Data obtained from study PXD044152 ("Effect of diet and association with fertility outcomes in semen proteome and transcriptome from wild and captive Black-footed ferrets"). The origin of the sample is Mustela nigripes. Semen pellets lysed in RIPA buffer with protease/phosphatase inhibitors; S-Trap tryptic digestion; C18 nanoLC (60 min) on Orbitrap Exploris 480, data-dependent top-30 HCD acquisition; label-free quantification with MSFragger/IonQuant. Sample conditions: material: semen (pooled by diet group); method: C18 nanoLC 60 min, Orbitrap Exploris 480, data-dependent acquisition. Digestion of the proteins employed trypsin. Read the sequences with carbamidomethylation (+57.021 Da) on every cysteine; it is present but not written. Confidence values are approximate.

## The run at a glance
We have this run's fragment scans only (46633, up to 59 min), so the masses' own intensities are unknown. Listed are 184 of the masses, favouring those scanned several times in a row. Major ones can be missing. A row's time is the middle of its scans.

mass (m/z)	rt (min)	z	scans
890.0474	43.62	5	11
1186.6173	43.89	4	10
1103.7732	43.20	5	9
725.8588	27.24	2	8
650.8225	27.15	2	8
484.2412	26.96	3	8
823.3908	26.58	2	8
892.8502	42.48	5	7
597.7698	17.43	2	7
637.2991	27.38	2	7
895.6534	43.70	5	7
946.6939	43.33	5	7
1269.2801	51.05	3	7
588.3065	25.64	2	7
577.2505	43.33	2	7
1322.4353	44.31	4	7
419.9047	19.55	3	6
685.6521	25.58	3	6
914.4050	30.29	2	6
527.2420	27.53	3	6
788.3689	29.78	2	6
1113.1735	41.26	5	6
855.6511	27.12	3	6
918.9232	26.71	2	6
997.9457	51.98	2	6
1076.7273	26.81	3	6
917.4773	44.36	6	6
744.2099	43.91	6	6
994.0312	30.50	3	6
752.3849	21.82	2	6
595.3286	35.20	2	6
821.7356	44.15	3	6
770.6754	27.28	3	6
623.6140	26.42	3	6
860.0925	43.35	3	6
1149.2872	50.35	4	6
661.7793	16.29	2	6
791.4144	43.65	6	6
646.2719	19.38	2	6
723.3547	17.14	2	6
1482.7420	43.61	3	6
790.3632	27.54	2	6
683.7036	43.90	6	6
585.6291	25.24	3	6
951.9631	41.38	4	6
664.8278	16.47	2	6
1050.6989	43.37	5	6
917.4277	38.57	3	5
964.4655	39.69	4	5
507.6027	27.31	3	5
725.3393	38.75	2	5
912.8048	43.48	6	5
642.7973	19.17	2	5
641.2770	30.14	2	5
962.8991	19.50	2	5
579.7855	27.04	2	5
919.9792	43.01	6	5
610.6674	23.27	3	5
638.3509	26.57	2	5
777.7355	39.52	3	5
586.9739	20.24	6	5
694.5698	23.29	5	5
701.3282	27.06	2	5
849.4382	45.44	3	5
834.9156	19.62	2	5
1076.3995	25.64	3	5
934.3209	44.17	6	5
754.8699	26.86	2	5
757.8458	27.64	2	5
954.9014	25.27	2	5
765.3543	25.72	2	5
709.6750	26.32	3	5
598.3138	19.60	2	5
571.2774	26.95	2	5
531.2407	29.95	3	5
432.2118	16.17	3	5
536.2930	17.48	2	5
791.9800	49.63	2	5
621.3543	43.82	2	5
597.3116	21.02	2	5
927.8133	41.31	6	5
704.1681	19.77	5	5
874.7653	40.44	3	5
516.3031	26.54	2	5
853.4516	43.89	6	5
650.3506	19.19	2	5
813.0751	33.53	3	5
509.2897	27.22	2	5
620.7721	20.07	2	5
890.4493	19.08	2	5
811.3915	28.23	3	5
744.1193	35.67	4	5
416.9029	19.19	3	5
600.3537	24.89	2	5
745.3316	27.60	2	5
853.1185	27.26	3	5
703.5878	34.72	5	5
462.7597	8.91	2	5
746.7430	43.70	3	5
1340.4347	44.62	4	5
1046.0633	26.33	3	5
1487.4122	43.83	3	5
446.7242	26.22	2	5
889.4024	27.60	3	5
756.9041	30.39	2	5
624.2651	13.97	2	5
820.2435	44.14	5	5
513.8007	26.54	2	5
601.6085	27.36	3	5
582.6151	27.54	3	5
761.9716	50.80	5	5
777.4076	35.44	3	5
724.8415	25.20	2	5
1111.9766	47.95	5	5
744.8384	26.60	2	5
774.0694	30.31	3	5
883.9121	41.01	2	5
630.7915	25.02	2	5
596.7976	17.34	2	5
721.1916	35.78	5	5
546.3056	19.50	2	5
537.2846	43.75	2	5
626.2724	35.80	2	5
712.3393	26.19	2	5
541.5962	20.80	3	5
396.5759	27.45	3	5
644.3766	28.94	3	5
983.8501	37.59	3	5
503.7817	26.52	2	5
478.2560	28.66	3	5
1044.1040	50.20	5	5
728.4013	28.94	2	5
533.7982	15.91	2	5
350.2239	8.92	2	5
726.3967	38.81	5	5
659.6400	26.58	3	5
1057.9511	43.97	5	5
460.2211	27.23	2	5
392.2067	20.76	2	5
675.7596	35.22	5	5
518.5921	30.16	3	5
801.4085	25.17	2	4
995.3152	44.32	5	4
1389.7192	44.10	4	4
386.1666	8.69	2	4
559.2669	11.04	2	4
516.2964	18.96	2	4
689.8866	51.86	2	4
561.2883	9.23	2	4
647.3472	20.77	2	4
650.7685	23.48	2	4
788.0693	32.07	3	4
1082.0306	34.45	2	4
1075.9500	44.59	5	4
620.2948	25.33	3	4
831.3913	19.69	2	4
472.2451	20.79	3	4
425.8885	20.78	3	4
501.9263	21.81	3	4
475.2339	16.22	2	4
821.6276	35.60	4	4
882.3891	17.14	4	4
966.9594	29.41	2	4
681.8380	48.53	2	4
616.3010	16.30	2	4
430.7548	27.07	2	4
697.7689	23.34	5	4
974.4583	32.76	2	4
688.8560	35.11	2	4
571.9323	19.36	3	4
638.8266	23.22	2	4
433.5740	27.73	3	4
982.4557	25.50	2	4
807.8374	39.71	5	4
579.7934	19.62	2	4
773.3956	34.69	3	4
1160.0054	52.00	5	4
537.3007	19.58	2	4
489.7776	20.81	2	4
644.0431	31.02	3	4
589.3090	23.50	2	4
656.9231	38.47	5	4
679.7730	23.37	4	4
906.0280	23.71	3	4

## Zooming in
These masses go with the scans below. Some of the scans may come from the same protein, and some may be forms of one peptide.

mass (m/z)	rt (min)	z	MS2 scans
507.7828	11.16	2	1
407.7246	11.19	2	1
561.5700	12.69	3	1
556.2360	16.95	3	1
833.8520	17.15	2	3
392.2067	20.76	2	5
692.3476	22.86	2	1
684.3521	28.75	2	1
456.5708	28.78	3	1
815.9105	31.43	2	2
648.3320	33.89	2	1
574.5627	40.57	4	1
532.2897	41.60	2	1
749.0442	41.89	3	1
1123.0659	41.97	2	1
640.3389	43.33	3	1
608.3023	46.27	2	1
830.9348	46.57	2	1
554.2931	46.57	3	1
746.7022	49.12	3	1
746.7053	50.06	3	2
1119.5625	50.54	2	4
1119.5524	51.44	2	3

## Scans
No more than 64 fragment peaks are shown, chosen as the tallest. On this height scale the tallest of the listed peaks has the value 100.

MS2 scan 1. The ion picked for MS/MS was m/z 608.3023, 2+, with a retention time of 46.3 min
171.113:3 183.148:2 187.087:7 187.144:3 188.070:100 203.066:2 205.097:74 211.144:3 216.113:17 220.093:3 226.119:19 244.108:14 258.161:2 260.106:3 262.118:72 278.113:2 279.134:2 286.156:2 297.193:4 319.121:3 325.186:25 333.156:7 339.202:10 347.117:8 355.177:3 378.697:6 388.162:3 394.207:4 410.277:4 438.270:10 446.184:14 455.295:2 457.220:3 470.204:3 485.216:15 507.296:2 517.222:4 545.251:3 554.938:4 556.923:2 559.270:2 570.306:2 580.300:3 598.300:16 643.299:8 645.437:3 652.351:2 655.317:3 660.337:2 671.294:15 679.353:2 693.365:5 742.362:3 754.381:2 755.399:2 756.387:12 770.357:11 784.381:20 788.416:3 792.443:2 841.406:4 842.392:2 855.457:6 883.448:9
Proposed sequence: IPQVCWVAGW (confidence 99%)
From: Acrosin (ACR, M3XRX2, Mustela putorius)
Assigned peaks:
- 183.148: a2
- 187.087: y1-18
- 205.097: y1
- 211.144: b2
- 244.108: y2-18
- 262.118: y2
- 325.186: int PQV
- 333.156: y3
- 339.202: b3
- 388.162: int QVC
- 410.277: a4
- 438.270: b4
- 446.184: int VCW
- 485.216: int PQVC
- 517.222: int CWVA
- 545.251: int VCWV
- 570.306: a5
- 598.300: b5
- 671.294: int PQVCW
- 756.387: a6
- 784.381: b6
- 855.457: a7
- 883.448: b7

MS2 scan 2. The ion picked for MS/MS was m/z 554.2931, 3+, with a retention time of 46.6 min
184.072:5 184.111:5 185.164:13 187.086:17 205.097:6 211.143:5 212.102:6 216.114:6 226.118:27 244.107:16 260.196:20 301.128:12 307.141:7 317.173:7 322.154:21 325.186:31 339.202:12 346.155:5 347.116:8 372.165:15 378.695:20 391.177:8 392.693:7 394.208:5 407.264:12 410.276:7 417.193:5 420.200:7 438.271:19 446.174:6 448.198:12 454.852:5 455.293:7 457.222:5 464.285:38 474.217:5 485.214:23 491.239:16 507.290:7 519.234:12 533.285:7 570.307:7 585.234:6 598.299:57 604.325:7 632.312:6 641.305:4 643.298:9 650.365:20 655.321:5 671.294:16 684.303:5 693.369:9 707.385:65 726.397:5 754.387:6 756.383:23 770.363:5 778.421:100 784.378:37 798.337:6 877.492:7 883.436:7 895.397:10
Relative to scan 1, the neutral mass is about 445.27 Da heavier. Recurring here: scan 1's b2, b3, b4, b5 and b6. Moved by the same mass: scan 1's y1 to 650.365 (y5 here), y2 to 707.385 (y6 here), y3 to 778.421 (y7 here).
Proposed sequence: IPQVCWVAGWGFLK (confidence 99%)
From: Acrosin (ACR, M3XRX2, Mustela putorius)
Assigned peaks:
- 205.097: int GF
- 211.143: b2
- 216.114: int GW-28
- 226.118: int PQ
- 244.107: int GW
- 260.196: y2
- 301.128: int GWG
- 317.173: y5-17(2+)
- 325.186: int PQV
- 339.202: b3
- 347.116: int CW
- 372.165: int AGWG
- 391.177: int WGF
- 407.264: y3
- 410.276: a4
- 438.271: b4
- 448.198: int GWGF
- 464.285: y4
- 485.214: int PQVC
- 570.307: a5
- 598.299: b5
- 650.365: y5
- 671.294: int PQVCW
- 707.385: y6
- 756.383: a6
- 770.363: int PQVCWV
- 778.421: y7
- 784.378: b6
- 877.492: y8

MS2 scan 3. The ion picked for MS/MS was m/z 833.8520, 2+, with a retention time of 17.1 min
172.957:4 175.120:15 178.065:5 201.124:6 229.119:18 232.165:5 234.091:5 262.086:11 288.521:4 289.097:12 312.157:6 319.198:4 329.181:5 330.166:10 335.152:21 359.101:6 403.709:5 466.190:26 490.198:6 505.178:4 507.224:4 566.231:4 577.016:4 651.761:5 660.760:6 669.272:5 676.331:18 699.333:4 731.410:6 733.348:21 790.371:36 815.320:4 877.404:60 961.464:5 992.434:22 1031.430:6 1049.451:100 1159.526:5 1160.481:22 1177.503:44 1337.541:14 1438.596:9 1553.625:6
Proposed sequence: IDTCQGDSGGPLMCR (confidence 99%)
From: Acrosin (ACR, M3XRX2, Mustela putorius)
Assigned peaks:
- 175.120: y1
- 201.124: a2
- 229.119: b2
- 234.091: int TC-28
- 262.086: int TC
- 289.097: int CQ
- 312.157: b3-18
- 330.166: b3
- 335.152: y2
- 466.190: y3
- 490.198: b4
- 660.760: y12-17(2+)
- 669.272: y12(2+)
- 676.331: y5
- 733.348: y6
- 790.371: y7
- 877.404: y8
- 992.434: y9
- 1031.430: y10-18
- 1049.451: y10
- 1160.481: y11-17
- 1177.503: y11
- 1337.541: y12
- 1438.596: y13
- 1553.625: y14

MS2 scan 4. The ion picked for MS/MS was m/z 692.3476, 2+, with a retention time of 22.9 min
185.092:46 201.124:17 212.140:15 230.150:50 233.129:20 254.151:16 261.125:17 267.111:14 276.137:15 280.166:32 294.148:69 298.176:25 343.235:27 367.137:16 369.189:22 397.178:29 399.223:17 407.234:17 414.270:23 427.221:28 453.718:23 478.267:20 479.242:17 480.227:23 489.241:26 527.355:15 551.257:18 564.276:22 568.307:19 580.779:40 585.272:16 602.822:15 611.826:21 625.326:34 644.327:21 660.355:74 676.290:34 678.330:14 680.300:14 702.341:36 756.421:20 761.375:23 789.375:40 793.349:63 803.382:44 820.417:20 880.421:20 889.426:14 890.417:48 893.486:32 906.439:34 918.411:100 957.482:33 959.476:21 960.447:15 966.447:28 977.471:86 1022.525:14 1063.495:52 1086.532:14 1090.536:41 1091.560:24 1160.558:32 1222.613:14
Proposed sequence: PSLEHNDIALM(ox)K (confidence 99%)
From: Acrosin (ACR, M3XRX2, Mustela putorius)
Assigned peaks:
- 185.092: b2
- 201.124: int SL
- 230.150: y2-64
- 261.125: int LM(ox)
- 267.111: int EH
- 276.137: y2-18
- 280.166: b3-18
- 294.148: y2
- 298.176: b3
- 343.235: y3-64
- 367.137: int HND
- 397.178: b7(2+)
- 399.223: a4
- 407.234: y3
- 414.270: y4-64
- 427.221: b4
- 453.718: b8(2+)
- 478.267: y4
- 479.242: y8(2+)
- 480.227: b9-18(2+)
- 489.241: b9(2+)
- 527.355: y5-64
- 564.276: b5
- 660.355: prec-64(2+)
- 678.330: b6
- 756.421: y7-64
- 793.349: b7
- 803.382: y7-17
- 820.417: y7
- 893.486: y8-64
- 906.439: b8
- 957.482: y8
- 959.476: b9-18
- 960.447: b9-17
- 977.471: b9
- 1022.525: y9-64
- 1086.532: y9
- 1090.536: b10

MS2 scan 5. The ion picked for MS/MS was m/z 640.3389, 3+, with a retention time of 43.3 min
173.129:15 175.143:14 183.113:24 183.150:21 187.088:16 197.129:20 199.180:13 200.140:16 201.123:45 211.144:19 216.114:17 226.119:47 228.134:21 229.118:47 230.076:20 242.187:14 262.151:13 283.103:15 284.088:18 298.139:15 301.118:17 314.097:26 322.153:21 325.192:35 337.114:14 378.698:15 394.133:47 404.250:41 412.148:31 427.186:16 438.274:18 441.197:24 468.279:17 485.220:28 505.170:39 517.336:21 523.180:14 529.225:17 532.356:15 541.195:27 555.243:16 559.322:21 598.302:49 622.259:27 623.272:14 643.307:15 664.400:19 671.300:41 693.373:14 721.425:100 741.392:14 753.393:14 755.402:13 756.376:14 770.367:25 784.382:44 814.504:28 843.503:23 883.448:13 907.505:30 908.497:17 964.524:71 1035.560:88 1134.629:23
Proposed sequence: IPQVCWVAGWGFLKEK isolated at M+1 (confidence 99%)
From: Acrosin (ACR, M3XRX2, Mustela putorius)
Assigned peaks:
- 183.150: a2
- 211.144: b2
- 228.134: int VAG
- 404.250: y3
- 438.274: b4
- 485.220: int PQVC
- 517.336: y4
- 598.302: b5
- 664.400: y5
- 671.300: int PQVCW
- 721.425: y6
- 770.367: int PQVCWV
- 784.382: b6
- 883.448: b7
- 907.505: y7
- 964.524: y8
- 1035.560: y9
- 1134.629: y10

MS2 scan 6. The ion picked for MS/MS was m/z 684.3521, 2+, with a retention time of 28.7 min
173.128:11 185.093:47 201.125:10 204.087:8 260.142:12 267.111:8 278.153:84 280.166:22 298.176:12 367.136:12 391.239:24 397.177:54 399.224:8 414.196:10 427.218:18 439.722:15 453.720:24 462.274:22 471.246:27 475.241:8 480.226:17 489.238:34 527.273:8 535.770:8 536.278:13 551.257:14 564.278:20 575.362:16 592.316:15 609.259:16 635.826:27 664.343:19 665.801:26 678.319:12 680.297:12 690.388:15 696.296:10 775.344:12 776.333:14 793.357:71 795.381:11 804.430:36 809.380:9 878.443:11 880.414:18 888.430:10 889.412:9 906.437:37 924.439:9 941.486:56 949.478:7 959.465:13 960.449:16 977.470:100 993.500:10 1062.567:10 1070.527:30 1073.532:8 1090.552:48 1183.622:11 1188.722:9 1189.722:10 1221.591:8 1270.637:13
Compared with scan 4, this peptide measures about 15.99 Da lighter. The peaks in common include that scan's b6, b7, b7(2+), b8, b8(2+), b9, b9(2+) and b10. Moved by the same mass: that scan's y2 to 278.153, y3 to 391.239, y4 to 462.274, y7 to 804.430, y8 to 941.486.
Proposed sequence: PSLEHNDIALMK (confidence 99%)
From: Acrosin (ACR, M3XRX2, Mustela putorius)
Assigned peaks:
- 173.128: int SL-28
- 185.093: b2
- 201.125: int SL
- 260.142: y2-18
- 267.111: int EH
- 278.153: y2
- 280.166: b3-18
- 298.176: b3
- 367.136: int HND
- 391.239: y3
- 397.177: b7(2+)
- 399.224: a4
- 414.196: int NDIA
- 427.218: b4
- 453.720: b8(2+)
- 462.274: y4
- 471.246: y8(2+)
- 480.226: b9-18(2+)
- 489.238: b9(2+)
- 535.770: y9(2+)
- 564.278: b5
- 575.362: y5
- 592.316: y10(2+)
- 635.826: y11(2+)
- 678.319: b6
- 690.388: y6
- 775.344: b7-18
- 793.357: b7
- 804.430: y7
- 878.443: a8
- 888.430: b8-18
- 889.412: b8-17
- 906.437: b8
- 941.486: y8
- 949.478: a9
- 959.465: b9-18
- 960.449: b9-17
- 977.470: b9
- 1070.527: y9
- 1073.532: b10-17
- 1090.552: b10
- 1183.622: y10
- 1221.591: b11
- 1270.637: y11

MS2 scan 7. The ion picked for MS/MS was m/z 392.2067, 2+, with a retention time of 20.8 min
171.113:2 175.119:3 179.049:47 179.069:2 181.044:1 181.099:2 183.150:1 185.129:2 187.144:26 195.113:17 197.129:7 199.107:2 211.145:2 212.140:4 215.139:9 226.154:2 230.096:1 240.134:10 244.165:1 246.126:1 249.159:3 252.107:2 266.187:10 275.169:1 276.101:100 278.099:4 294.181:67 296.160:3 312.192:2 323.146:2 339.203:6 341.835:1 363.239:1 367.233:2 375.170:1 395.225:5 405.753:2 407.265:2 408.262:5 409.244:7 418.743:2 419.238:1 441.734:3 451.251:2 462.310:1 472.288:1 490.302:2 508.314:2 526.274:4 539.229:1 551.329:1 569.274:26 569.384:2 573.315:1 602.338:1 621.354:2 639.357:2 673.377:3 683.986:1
Proposed sequence: ITPPVPC (confidence 90%)
From: Acrosin (ACR, M3XRX2, Mustela putorius)
Assigned peaks:
- 171.113: int TP-28
- 179.049: y1
- 181.099: int TP-18
- 187.144: a2
- 195.113: int PP
- 197.129: b2-18
- 199.107: int TP
- 215.139: b2
- 276.101: y2
- 294.181: b3-18
- 296.160: int TPP
- 312.192: b3
- 375.170: y3
- 395.225: int TPPV
- 409.244: b4
- 490.302: b5-18
- 508.314: b5
- 569.274: y5

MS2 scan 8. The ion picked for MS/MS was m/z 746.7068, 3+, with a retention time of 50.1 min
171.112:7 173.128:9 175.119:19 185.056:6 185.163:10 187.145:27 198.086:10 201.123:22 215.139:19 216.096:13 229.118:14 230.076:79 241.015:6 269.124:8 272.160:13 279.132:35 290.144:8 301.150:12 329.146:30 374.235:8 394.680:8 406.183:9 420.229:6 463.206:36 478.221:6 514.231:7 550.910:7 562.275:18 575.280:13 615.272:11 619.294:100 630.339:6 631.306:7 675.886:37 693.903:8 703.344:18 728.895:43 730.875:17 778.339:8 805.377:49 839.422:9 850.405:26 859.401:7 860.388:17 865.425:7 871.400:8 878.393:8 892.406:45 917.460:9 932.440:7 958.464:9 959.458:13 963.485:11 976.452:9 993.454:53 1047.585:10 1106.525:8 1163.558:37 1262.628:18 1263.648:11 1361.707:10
Proposed sequence: DNVANTYVVVGITSWGVGCAR (confidence 99%)
From: Acrosin (ACR, M3XRX2, Mustela putorius)
Assigned peaks:
- 171.112: int VA
- 175.119: y1
- 187.145: int IT-28
- 198.086: int NT-18
- 215.139: int IT
- 216.096: int NT
- 230.076: b2
- 272.160: int GIT
- 301.150: a3
- 329.146: b3
- 394.680: y7-17(2+)
- 406.183: y3
- 463.206: y4
- 514.231: b5
- 562.275: y5
- 615.272: b6
- 619.294: y6
- 730.875: y14(2+)
- 778.339: b7
- 805.377: y7
- 859.401: b8-18
- 860.388: b8-17
- 892.406: y8
- 958.464: b9-18
- 959.458: b9-17
- 993.454: y9
- 1106.525: y10
- 1163.558: y11
- 1262.628: y12
- 1361.707: y13

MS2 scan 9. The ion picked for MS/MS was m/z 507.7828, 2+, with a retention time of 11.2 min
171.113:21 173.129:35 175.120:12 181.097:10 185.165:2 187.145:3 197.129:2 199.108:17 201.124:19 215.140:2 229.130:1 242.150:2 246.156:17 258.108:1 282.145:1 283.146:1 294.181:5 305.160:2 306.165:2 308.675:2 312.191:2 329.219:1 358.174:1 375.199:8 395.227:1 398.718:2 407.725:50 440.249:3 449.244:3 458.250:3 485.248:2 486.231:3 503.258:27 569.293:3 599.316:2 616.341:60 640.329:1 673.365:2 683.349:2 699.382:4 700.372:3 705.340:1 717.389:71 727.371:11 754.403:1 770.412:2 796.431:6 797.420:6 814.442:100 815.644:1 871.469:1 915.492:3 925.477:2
Proposed sequence: VTPTLQEAR (confidence 99%)
From: Acrosin (ACR, M3XRX2, Mustela putorius)
Assigned peaks:
- 171.113: int TP-28
- 173.129: a2
- 175.120: y1
- 181.097: int TP-18
- 187.145: int TL-28
- 197.129: int TL-18
- 199.108: int TP
- 201.124: b2
- 215.140: int TL
- 229.130: y2-17
- 242.150: int LQ
- 246.156: y2
- 258.108: int QE
- 294.181: int PTL-18
- 308.675: y5(2+)
- 312.191: int PTL
- 358.174: y3-17
- 375.199: y3
- 398.718: y7-18(2+)
- 407.725: y7(2+)
- 440.249: int PTLQ
- 449.244: y8-18(2+)
- 458.250: y8(2+)
- 485.248: y4-18
- 486.231: y4-17
- 503.258: y4
- 569.293: int PTLQE
- 599.316: y5-17
- 616.341: y5
- 640.329: int PTLQEA
- 699.382: y6-18
- 717.389: y6
- 796.431: y7-18
- 797.420: y7-17
- 814.442: y7
- 915.492: y8

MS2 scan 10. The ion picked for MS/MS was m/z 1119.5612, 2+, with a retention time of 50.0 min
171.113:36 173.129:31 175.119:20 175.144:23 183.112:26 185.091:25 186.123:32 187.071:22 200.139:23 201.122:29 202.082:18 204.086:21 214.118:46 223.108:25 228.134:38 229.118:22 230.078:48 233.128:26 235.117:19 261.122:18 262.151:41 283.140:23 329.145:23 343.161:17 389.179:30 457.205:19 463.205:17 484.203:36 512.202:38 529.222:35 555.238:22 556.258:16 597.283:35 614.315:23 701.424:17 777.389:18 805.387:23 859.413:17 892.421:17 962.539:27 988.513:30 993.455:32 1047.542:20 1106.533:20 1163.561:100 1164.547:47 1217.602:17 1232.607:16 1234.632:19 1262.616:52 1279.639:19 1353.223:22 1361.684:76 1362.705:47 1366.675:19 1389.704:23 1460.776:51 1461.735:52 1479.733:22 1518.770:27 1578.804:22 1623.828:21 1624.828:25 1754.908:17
The same neutral mass as scan 8, at another charge and at about the same time. Shared peaks include that scan's y4, y7, y8, y9, y10, y11, y12 and y13.
Proposed sequence: DNVANTYVVVGITSWGVGCAR (confidence 90%)
From: Acrosin (ACR, M3XRX2, Mustela putorius)
Assigned peaks:
- 175.119: y1
- 202.082: a2
- 214.118: int GVG
- 230.078: b2
- 329.145: b3
- 463.205: y4
- 805.387: y7
- 892.421: y8
- 993.455: y9
- 1106.533: y10
- 1163.561: y11
- 1262.616: y12
- 1361.684: y13
- 1460.776: y14
- 1623.828: y15
- 1624.828: y15 isotope

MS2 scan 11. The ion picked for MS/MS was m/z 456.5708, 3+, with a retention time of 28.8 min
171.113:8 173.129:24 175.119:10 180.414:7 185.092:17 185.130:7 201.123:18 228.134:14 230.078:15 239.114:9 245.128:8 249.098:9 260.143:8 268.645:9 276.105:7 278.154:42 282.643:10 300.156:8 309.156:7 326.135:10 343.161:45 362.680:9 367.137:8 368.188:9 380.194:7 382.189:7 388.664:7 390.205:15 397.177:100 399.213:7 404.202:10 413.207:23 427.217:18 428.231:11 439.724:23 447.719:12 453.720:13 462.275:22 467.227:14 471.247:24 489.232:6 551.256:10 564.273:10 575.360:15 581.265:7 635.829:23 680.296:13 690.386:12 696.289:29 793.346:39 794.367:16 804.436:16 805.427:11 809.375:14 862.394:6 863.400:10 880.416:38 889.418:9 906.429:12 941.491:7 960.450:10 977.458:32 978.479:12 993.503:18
The same neutral mass as scan 6, in a different charge state and at about the same time. The peaks in common include that scan's y2, y4, y5, y6, y7, y8, y8(2+) and y11(2+).
Proposed sequence: PSLEHNDIALMK (confidence 99%)
From: Acrosin (ACR, M3XRX2, Mustela putorius)
Assigned peaks:
- 173.129: int SL-28
- 185.092: b2
- 185.130: int IA
- 201.123: int SL
- 230.078: int ND
- 260.143: y2-18
- 278.154: y2
- 282.643: b5(2+)
- 300.156: int DIA
- 343.161: int NDI
- 367.137: int HND
- 380.194: int LEH
- 388.664: b7-17(2+)
- 397.177: b7(2+)
- 427.217: b4
- 453.720: b8(2+)
- 462.275: y4
- 467.227: int SLEH
- 471.247: y8(2+)
- 489.232: b9(2+)
- 564.273: b5
- 575.360: y5
- 635.829: y11(2+)
- 690.386: y6
- 793.346: b7
- 804.436: y7
- 889.418: b8-17
- 906.429: b8
- 941.491: y8
- 960.450: b9-17
- 977.458: b9

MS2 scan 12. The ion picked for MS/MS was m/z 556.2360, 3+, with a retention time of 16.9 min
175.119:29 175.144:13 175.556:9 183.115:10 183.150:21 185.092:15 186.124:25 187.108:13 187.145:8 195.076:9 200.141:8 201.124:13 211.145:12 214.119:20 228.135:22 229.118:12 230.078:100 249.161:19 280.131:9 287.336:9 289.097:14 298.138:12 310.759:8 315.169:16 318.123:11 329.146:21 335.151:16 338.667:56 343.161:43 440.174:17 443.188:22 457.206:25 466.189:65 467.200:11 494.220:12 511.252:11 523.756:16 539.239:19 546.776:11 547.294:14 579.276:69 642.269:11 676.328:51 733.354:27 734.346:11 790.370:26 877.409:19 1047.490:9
Same neutral mass as scan 3, in a different charge state and at about the same time. The peaks in common include scan 3's b2, y1, y2, y3, y5, y6, y7 and y8.
Proposed sequence: IDTCQGDSGGPLMCR (confidence 99%)
From: Acrosin (ACR, M3XRX2, Mustela putorius)
Assigned peaks:
- 175.119: y1
- 201.124: a2
- 229.118: b2
- 318.123: y2-17
- 335.151: y2
- 338.667: y5(2+)
- 466.189: y3
- 579.276: y4
- 676.328: y5
- 733.354: y6
- 790.370: y7
- 877.409: y8

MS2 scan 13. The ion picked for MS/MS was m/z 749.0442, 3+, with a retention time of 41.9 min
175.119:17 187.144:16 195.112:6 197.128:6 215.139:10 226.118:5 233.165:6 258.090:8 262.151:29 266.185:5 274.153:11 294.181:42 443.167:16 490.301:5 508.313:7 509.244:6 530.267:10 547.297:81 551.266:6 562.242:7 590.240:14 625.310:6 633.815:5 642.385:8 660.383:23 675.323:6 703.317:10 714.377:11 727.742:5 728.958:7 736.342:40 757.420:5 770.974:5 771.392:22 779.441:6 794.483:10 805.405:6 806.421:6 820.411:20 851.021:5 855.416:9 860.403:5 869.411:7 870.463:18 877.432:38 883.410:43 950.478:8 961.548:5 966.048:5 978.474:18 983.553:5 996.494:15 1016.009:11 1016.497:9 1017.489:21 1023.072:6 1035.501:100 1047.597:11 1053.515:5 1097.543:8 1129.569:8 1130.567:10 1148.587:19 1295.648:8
Proposed sequence: ITPPVPCGQFIGTGCLPQFR (confidence 99%)
From: Acrosin (ACR, M3XRX2, Mustela putorius)
Assigned peaks:
- 175.119: y1
- 187.144: a2
- 195.112: int PP
- 197.128: b2-18
- 215.139: b2
- 226.118: int PQ
- 258.090: int PC
- 274.153: y4(2+)
- 294.181: b3-18
- 443.167: int PCGQ
- 490.301: b5-18
- 508.313: b5
- 509.244: y9-18(2+)
- 530.267: y4-17
- 547.297: y4
- 551.266: int PPVPC
- 590.240: int PCGQF
- 660.383: y5
- 703.317: int PCGQFI
- 820.411: y6
- 860.403: y7-17
- 869.411: y15(2+)
- 877.432: y7
- 950.478: b9
- 978.474: y8
- 1016.009: y18(2+)
- 1017.489: y9-18
- 1035.501: y9
- 1097.543: b10
- 1130.567: y10-18
- 1148.587: y10
- 1295.648: y11

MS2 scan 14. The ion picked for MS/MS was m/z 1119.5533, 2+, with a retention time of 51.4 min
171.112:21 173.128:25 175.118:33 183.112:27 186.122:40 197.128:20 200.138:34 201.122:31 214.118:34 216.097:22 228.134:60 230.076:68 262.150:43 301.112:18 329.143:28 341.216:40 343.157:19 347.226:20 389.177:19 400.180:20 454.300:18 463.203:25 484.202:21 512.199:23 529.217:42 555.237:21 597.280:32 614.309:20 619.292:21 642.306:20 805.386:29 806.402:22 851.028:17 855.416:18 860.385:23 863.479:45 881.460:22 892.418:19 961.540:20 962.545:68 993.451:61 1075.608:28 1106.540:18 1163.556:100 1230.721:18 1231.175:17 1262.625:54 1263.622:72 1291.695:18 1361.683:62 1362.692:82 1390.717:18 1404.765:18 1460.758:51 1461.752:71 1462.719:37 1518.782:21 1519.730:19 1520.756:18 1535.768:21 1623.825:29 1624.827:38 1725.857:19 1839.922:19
Same neutral mass as scan 8, at another charge. Recurring here: scan 8's y1, y4, y6, y9, y10, y11, y12 and y13.
Proposed sequence: DNVANTYVVVGITSWGVGCAR (confidence 99%)
From: Acrosin (ACR, M3XRX2, Mustela putorius)
Assigned peaks:
- 175.118: y1
- 214.118: int GVG
- 230.076: b2
- 329.143: b3
- 400.180: b4
- 463.203: y4
- 619.292: y6
- 993.451: y9
- 1106.540: y10
- 1163.556: y11
- 1262.625: y12
- 1263.622: y12 isotope
- 1361.683: y13
- 1362.692: y13 isotope
- 1460.758: y14
- 1461.752: y14 isotope
- 1623.825: y15
- 1624.827: y15 isotope

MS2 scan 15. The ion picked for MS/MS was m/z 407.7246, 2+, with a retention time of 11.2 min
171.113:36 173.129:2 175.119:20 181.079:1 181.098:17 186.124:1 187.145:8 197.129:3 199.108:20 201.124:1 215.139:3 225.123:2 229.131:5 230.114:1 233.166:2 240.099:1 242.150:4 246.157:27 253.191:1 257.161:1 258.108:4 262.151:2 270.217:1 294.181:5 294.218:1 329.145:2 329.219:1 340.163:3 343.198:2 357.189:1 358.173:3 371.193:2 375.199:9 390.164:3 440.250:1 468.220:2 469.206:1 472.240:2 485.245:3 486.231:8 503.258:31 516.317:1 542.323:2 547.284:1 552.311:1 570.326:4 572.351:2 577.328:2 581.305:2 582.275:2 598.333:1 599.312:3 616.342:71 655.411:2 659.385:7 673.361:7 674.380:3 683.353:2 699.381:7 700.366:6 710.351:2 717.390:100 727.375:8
Compared with scan 9, the neutral mass is about 200.12 Da lighter. The peaks in common include scan 9's y1, y2, y3, y4, y5 and y6.
Proposed sequence: PTLQEAR (confidence 99%)
From: Acrosin (ACR, M3XRX2, Mustela putorius)
Assigned peaks:
- 171.113: a2
- 175.119: y1
- 181.098: b2-18
- 187.145: int TL-28
- 197.129: int TL-18
- 199.108: b2
- 215.139: int TL
- 229.131: y2-17
- 230.114: int QE-28
- 240.099: int QE-18
- 242.150: int LQ
- 246.157: y2
- 258.108: int QE
- 294.181: b3-18
- 329.145: int QEA
- 343.198: int TLQ
- 357.189: y3-18
- 358.173: y3-17
- 371.193: int LQE
- 375.199: y3
- 440.250: b4
- 472.240: int TLQE
- 485.245: y4-18
- 486.231: y4-17
- 503.258: y4
- 598.333: y5-18
- 599.312: y5-17
- 616.342: y5
- 699.381: y6-18
- 700.366: y6-17
- 717.390: y6

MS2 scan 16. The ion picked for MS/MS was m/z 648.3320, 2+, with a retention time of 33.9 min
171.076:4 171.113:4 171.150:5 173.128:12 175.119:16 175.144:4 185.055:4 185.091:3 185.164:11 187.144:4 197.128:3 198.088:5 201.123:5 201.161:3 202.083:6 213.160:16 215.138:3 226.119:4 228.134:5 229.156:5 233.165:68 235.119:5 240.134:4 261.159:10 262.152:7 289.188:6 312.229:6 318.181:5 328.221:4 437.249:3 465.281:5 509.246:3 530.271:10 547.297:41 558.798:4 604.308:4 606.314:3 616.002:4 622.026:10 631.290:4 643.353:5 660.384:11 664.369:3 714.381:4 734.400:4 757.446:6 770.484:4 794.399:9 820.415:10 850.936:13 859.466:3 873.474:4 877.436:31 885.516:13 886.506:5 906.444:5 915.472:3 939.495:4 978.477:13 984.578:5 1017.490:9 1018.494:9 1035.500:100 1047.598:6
Compared with scan 13, this peptide measures about 949.46 Da lighter. Shared peaks include scan 13's y1, y4, y5, y6, y7, y8 and y9.
Proposed sequence: FIGTGCLPQFR (confidence 99%)
From: Acrosin (ACR, M3XRX2, Mustela putorius)
Assigned peaks:
- 171.113: int IG
- 175.119: y1
- 226.119: int PQ
- 233.165: a2
- 261.159: b2
- 318.181: b3
- 509.246: y9-18(2+)
- 530.271: y4-17
- 547.297: y4
- 643.353: y5-17
- 660.384: y5
- 820.415: y6
- 877.436: y7
- 978.477: y8
- 1017.490: y9-18
- 1018.494: y9-18 isotope
- 1035.500: y9

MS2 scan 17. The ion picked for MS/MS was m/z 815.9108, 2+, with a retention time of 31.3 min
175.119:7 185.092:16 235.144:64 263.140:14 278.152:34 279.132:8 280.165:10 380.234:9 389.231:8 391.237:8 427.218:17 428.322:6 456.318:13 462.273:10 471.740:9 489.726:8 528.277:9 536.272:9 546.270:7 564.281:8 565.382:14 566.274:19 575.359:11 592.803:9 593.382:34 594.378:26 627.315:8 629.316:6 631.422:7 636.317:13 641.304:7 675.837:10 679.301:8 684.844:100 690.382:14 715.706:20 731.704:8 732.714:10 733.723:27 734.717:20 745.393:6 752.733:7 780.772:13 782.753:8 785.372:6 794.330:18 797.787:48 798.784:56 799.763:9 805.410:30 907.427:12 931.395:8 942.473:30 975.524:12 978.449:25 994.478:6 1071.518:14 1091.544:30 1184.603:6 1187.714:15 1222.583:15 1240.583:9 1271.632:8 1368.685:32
Compared with scan 11, this peptide measures about 263.12 Da heavier. The peaks in common include scan 11's y2, y4, y5 and y6. Moved by the same mass: that scan's b9 to 1240.583 (b11 here).
Proposed sequence: YVPSLEHN(deam)DIALMK (confidence 99%)
From: Acrosin (ACR, M3XRX2, Mustela putorius)
Assigned peaks:
- 185.092: int PS
- 235.144: a2
- 263.140: b2
- 278.152: y2
- 391.237: y3
- 427.218: int PSLE
- 462.273: y4
- 471.740: y8(2+)
- 564.281: int PSLEH
- 575.359: y5
- 592.803: y10(2+)
- 627.315: y11-18(2+)
- 636.317: y11(2+)
- 675.837: y12-18(2+)
- 679.301: int PSLEHN(deam)
- 684.844: y12(2+)
- 690.382: y6
- 805.410: y7
- 942.473: y8
- 1071.518: y9
- 1184.603: y10
- 1222.583: b11-18
- 1240.583: b11
- 1271.632: y11
- 1368.685: y12

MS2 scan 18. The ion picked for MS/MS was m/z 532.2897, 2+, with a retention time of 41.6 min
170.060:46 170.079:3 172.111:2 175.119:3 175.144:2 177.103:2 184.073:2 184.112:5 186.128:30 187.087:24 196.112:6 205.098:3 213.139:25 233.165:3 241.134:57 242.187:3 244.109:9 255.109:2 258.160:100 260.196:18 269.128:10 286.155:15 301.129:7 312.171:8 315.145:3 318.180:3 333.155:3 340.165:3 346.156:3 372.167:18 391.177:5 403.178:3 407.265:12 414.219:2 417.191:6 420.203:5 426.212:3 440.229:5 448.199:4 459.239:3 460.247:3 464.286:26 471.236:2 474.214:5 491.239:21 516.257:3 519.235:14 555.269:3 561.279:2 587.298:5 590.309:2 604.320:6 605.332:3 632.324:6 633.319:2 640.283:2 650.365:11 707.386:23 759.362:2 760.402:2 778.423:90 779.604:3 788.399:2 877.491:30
Compared with scan 2, this peptide measures about 597.29 Da lighter. Recurring here: that scan's y2, y3, y4, y5, y6, y7 and y8.
Proposed sequence: WVAGWGFLK (confidence 99%)
From: Acrosin (ACR, M3XRX2, Mustela putorius)
Assigned peaks:
- 177.103: int GF-28
- 205.098: int GF
- 242.187: y2-18
- 244.109: int GW
- 258.160: a2
- 260.196: y2
- 286.155: b2
- 301.129: int GWG
- 315.145: int AGW
- 318.180: int GFL
- 372.167: int AGWG
- 391.177: int WGF
- 407.265: y3
- 448.199: int GWGF
- 464.286: y4
- 650.365: y5
- 707.386: y6
- 778.423: y7
- 877.491: y8

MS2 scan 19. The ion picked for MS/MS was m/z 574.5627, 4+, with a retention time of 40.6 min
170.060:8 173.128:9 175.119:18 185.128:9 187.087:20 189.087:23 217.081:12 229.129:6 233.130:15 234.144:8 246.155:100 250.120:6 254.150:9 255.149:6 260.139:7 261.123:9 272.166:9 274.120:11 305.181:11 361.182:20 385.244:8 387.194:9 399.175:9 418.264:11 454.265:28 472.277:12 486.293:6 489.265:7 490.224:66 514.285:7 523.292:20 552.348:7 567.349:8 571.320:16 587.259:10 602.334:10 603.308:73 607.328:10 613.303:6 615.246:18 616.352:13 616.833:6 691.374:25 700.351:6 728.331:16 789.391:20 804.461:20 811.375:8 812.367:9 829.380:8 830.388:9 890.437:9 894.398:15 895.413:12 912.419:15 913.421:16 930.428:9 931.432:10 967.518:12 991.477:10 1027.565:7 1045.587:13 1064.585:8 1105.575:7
Proposed sequence: AKRPGVYTATWPYLSWIASK (confidence 90%)
From: Acrosin (ACR, M3XRX2, Mustela putorius)
Assigned peaks:
- 234.144: y2
- 305.181: y3
- 418.264: y4
- 514.285: b10-18(2+)
- 523.292: b10(2+)
- 607.328: b11-18(2+)
- 616.833: y10-18(2+)
- 691.374: y6
- 804.461: y7
- 967.518: y8
- 1027.565: b10-18
- 1045.587: b10
- 1064.585: y9

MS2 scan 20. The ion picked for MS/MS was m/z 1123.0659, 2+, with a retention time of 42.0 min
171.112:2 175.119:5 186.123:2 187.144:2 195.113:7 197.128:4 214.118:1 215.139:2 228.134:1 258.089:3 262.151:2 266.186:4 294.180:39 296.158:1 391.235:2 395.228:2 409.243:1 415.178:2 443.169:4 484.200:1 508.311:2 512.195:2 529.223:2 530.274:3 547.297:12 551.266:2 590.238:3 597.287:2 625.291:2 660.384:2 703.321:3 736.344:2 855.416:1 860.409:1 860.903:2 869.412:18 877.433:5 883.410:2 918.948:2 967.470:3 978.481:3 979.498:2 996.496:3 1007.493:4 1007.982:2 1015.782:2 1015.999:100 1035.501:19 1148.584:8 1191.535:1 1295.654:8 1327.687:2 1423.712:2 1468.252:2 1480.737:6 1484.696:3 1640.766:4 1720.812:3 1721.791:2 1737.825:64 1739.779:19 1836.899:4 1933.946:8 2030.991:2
Same neutral mass as scan 13, at another charge and at about the same time. Shared peaks include scan 13's y5, y7, y8, y9, y10, y11, y15(2+) and y18(2+).
Proposed sequence: ITPPVPCGQFIGTGCLPQFR (confidence 99%)
From: Acrosin (ACR, M3XRX2, Mustela putorius)
Assigned peaks:
- 171.112: int IG
- 175.119: y1
- 187.144: a2
- 195.113: int PP
- 197.128: b2-18
- 215.139: b2
- 258.089: int PC
- 294.180: b3-18
- 296.158: int TPP
- 391.235: b4-18
- 395.228: int TPPV
- 409.243: b4
- 443.169: int PCGQ
- 508.311: b5
- 530.274: y4-17
- 547.297: y4
- 551.266: int PPVPC
- 590.238: int PCGQF
- 660.384: y5
- 703.321: int PCGQFI
- 860.409: y7-17
- 860.903: y15-17(2+)
- 869.412: y15(2+)
- 877.433: y7
- 918.948: y16(2+)
- 967.470: y17(2+)
- 978.481: y8
- 1007.493: y18-17(2+)
- 1015.999: y18(2+)
- 1035.501: y9
- 1148.584: y10
- 1295.654: y11
- 1423.712: y12
- 1480.737: y13
- 1640.766: y14
- 1737.825: y15
- 1836.899: y16
- 1933.946: y17
- 2030.991: y18

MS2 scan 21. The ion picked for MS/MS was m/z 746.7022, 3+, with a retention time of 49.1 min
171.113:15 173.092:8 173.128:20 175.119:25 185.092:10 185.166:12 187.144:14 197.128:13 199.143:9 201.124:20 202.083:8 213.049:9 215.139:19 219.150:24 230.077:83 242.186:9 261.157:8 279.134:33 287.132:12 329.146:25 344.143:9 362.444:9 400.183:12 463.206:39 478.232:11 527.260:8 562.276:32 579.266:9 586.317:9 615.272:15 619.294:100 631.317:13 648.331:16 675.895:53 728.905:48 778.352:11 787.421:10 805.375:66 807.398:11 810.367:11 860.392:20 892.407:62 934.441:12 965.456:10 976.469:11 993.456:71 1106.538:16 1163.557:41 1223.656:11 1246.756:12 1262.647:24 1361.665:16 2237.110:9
Same neutral mass as scan 14, at another charge, but 2 min earlier. The peaks in common include scan 14's b4, y1, y4, y6, y9, y10, y11 and y12.
Proposed sequence: DNVANTYVVVGITSWGVGCAR (confidence 99%)
From: Acrosin (ACR, M3XRX2, Mustela putorius)
Assigned peaks:
- 171.113: int VA
- 175.119: y1
- 187.144: int IT-28
- 197.128: int IT-18
- 199.143: int VV
- 202.083: a2
- 213.049: b2-17
- 215.139: int IT
- 230.077: b2
- 329.146: b3
- 400.183: b4
- 463.206: y4
- 478.232: int NTYV
- 562.276: y5
- 615.272: b6
- 619.294: y6
- 805.375: y7
- 892.407: y8
- 976.469: b9
- 993.456: y9
- 1106.538: y10
- 1163.557: y11
- 1262.647: y12

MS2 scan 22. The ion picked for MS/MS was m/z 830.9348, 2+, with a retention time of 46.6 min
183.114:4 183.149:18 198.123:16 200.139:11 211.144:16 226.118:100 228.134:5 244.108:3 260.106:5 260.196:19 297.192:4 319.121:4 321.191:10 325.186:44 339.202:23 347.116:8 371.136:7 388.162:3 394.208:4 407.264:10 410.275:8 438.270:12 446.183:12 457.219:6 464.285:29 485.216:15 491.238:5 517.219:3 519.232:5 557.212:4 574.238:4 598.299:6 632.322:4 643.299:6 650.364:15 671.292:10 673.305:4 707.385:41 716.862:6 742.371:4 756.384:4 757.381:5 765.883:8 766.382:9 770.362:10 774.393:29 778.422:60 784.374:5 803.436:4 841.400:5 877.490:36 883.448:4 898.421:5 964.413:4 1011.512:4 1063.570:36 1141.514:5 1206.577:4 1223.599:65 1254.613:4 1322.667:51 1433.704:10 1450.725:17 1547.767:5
The same neutral mass as scan 2, in a different charge state and at about the same time. Recurring here: scan 2's b6, y2, y3, y4, y5, y6, y7 and y8.
Proposed sequence: IPQVCWVAGWGFLK (confidence 99%)
From: Acrosin (ACR, M3XRX2, Mustela putorius)
Assigned peaks:
- 183.149: a2
- 198.123: int PQ-28
- 200.139: int QV-28
- 211.144: b2
- 226.118: int PQ
- 228.134: int QV
- 244.108: int GW
- 260.106: int VC
- 260.196: y2
- 319.121: int CW-28
- 321.191: b3-18
- 325.186: int PQV
- 339.202: b3
- 347.116: int CW
- 388.162: int QVC
- 407.264: y3
- 410.275: a4
- 438.270: b4
- 446.183: int VCW
- 464.285: y4
- 485.216: int PQVC
- 517.219: int CWVA
- 598.299: b5
- 650.364: y5
- 671.292: int PQVCW
- 707.385: y6
- 756.384: a6
- 765.883: y13-17(2+)
- 766.382: y13-17(2+) isotope
- 770.362: int PQVCWV
- 774.393: y13(2+)
- 778.422: y7
- 784.374: b6
- 877.490: y8
- 883.448: b7
- 1011.512: b9
- 1063.570: y9
- 1206.577: y10-17
- 1223.599: y10
- 1254.613: b11
- 1322.667: y11
- 1433.704: y12-17
- 1450.725: y12
- 1547.767: y13

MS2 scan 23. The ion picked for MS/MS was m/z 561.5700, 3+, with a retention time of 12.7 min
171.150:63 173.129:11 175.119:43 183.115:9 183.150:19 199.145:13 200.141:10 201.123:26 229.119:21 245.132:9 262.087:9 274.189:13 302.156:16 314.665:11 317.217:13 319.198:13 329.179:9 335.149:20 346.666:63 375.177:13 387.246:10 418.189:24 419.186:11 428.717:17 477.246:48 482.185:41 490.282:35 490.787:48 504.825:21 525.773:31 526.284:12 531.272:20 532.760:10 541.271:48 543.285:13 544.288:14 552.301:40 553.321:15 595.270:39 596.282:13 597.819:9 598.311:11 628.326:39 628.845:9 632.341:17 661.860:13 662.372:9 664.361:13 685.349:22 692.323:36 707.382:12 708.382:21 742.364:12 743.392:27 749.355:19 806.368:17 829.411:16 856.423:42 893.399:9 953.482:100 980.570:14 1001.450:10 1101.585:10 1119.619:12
Relative to scan 3, this peptide measures about 16.00 Da heavier. Shared peaks include scan 3's b2, y1 and y2. Shifted by that mass: that scan's y3 to 482.185, y5 to 692.323, y7 to 806.368, y8 to 893.399.
Proposed sequence: IDTCQGDSGGPLM(ox)CR (confidence 99%)
From: Acrosin (ACR, M3XRX2, Mustela putorius)
Assigned peaks:
- 175.119: y1
- 201.123: a2
- 229.119: b2
- 314.665: y5-64(2+)
- 335.149: y2
- 346.666: y5(2+)
- 375.177: y6(2+)
- 418.189: y3-64
- 482.185: y3
- 531.272: y4-64
- 595.270: y4
- 628.326: y5-64
- 685.349: y6-64
- 692.323: y5
- 742.364: y7-64
- 806.368: y7
- 893.399: y8
- 1001.450: y10-64

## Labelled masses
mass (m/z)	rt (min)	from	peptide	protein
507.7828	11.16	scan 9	VTPTLQEAR	ACR
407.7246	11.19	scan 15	PTLQEAR	ACR
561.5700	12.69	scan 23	IDTCQGDSGGPLM(ox)CR	ACR
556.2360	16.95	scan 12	IDTCQGDSGGPLMCR	ACR
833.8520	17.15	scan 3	IDTCQGDSGGPLMCR	ACR
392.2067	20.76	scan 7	ITPPVPC	ACR
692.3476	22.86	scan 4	PSLEHNDIALM(ox)K	ACR
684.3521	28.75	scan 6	PSLEHNDIALMK	ACR
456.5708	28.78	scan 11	PSLEHNDIALMK	ACR
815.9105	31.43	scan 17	YVPSLEHN(deam)DIALMK	ACR
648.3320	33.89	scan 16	FIGTGCLPQFR	ACR
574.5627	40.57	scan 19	AKRPGVYTATWPYLSWIASK	ACR
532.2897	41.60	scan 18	WVAGWGFLK	ACR
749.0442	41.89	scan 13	ITPPVPCGQFIGTGCLPQFR	ACR
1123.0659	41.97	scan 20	ITPPVPCGQFIGTGCLPQFR	ACR
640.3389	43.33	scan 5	IPQVCWVAGWGFLKEK isolated at M+1	ACR
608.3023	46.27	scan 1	IPQVCWVAGW	ACR
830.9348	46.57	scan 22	IPQVCWVAGWGFLK	ACR
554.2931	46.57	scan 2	IPQVCWVAGWGFLK	ACR
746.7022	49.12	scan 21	DNVANTYVVVGITSWGVGCAR	ACR
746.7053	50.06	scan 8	DNVANTYVVVGITSWGVGCAR	ACR
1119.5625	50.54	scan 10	DNVANTYVVVGITSWGVGCAR	ACR
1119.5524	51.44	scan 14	DNVANTYVVVGITSWGVGCAR	ACR

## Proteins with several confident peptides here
- Scans 1, 2, 3, 4, 5, 6, 7, 8, 9, 10, 11, 12, 13, 14, 15, 16, 17, 18, 19, 20, 21, 22 and 23: 14 peptides of Acrosin (ACR, M3XRX2, Mustela putorius). These scans cover residues 135-168, 174-189, 193-201 and 234-289 of its 413 residues.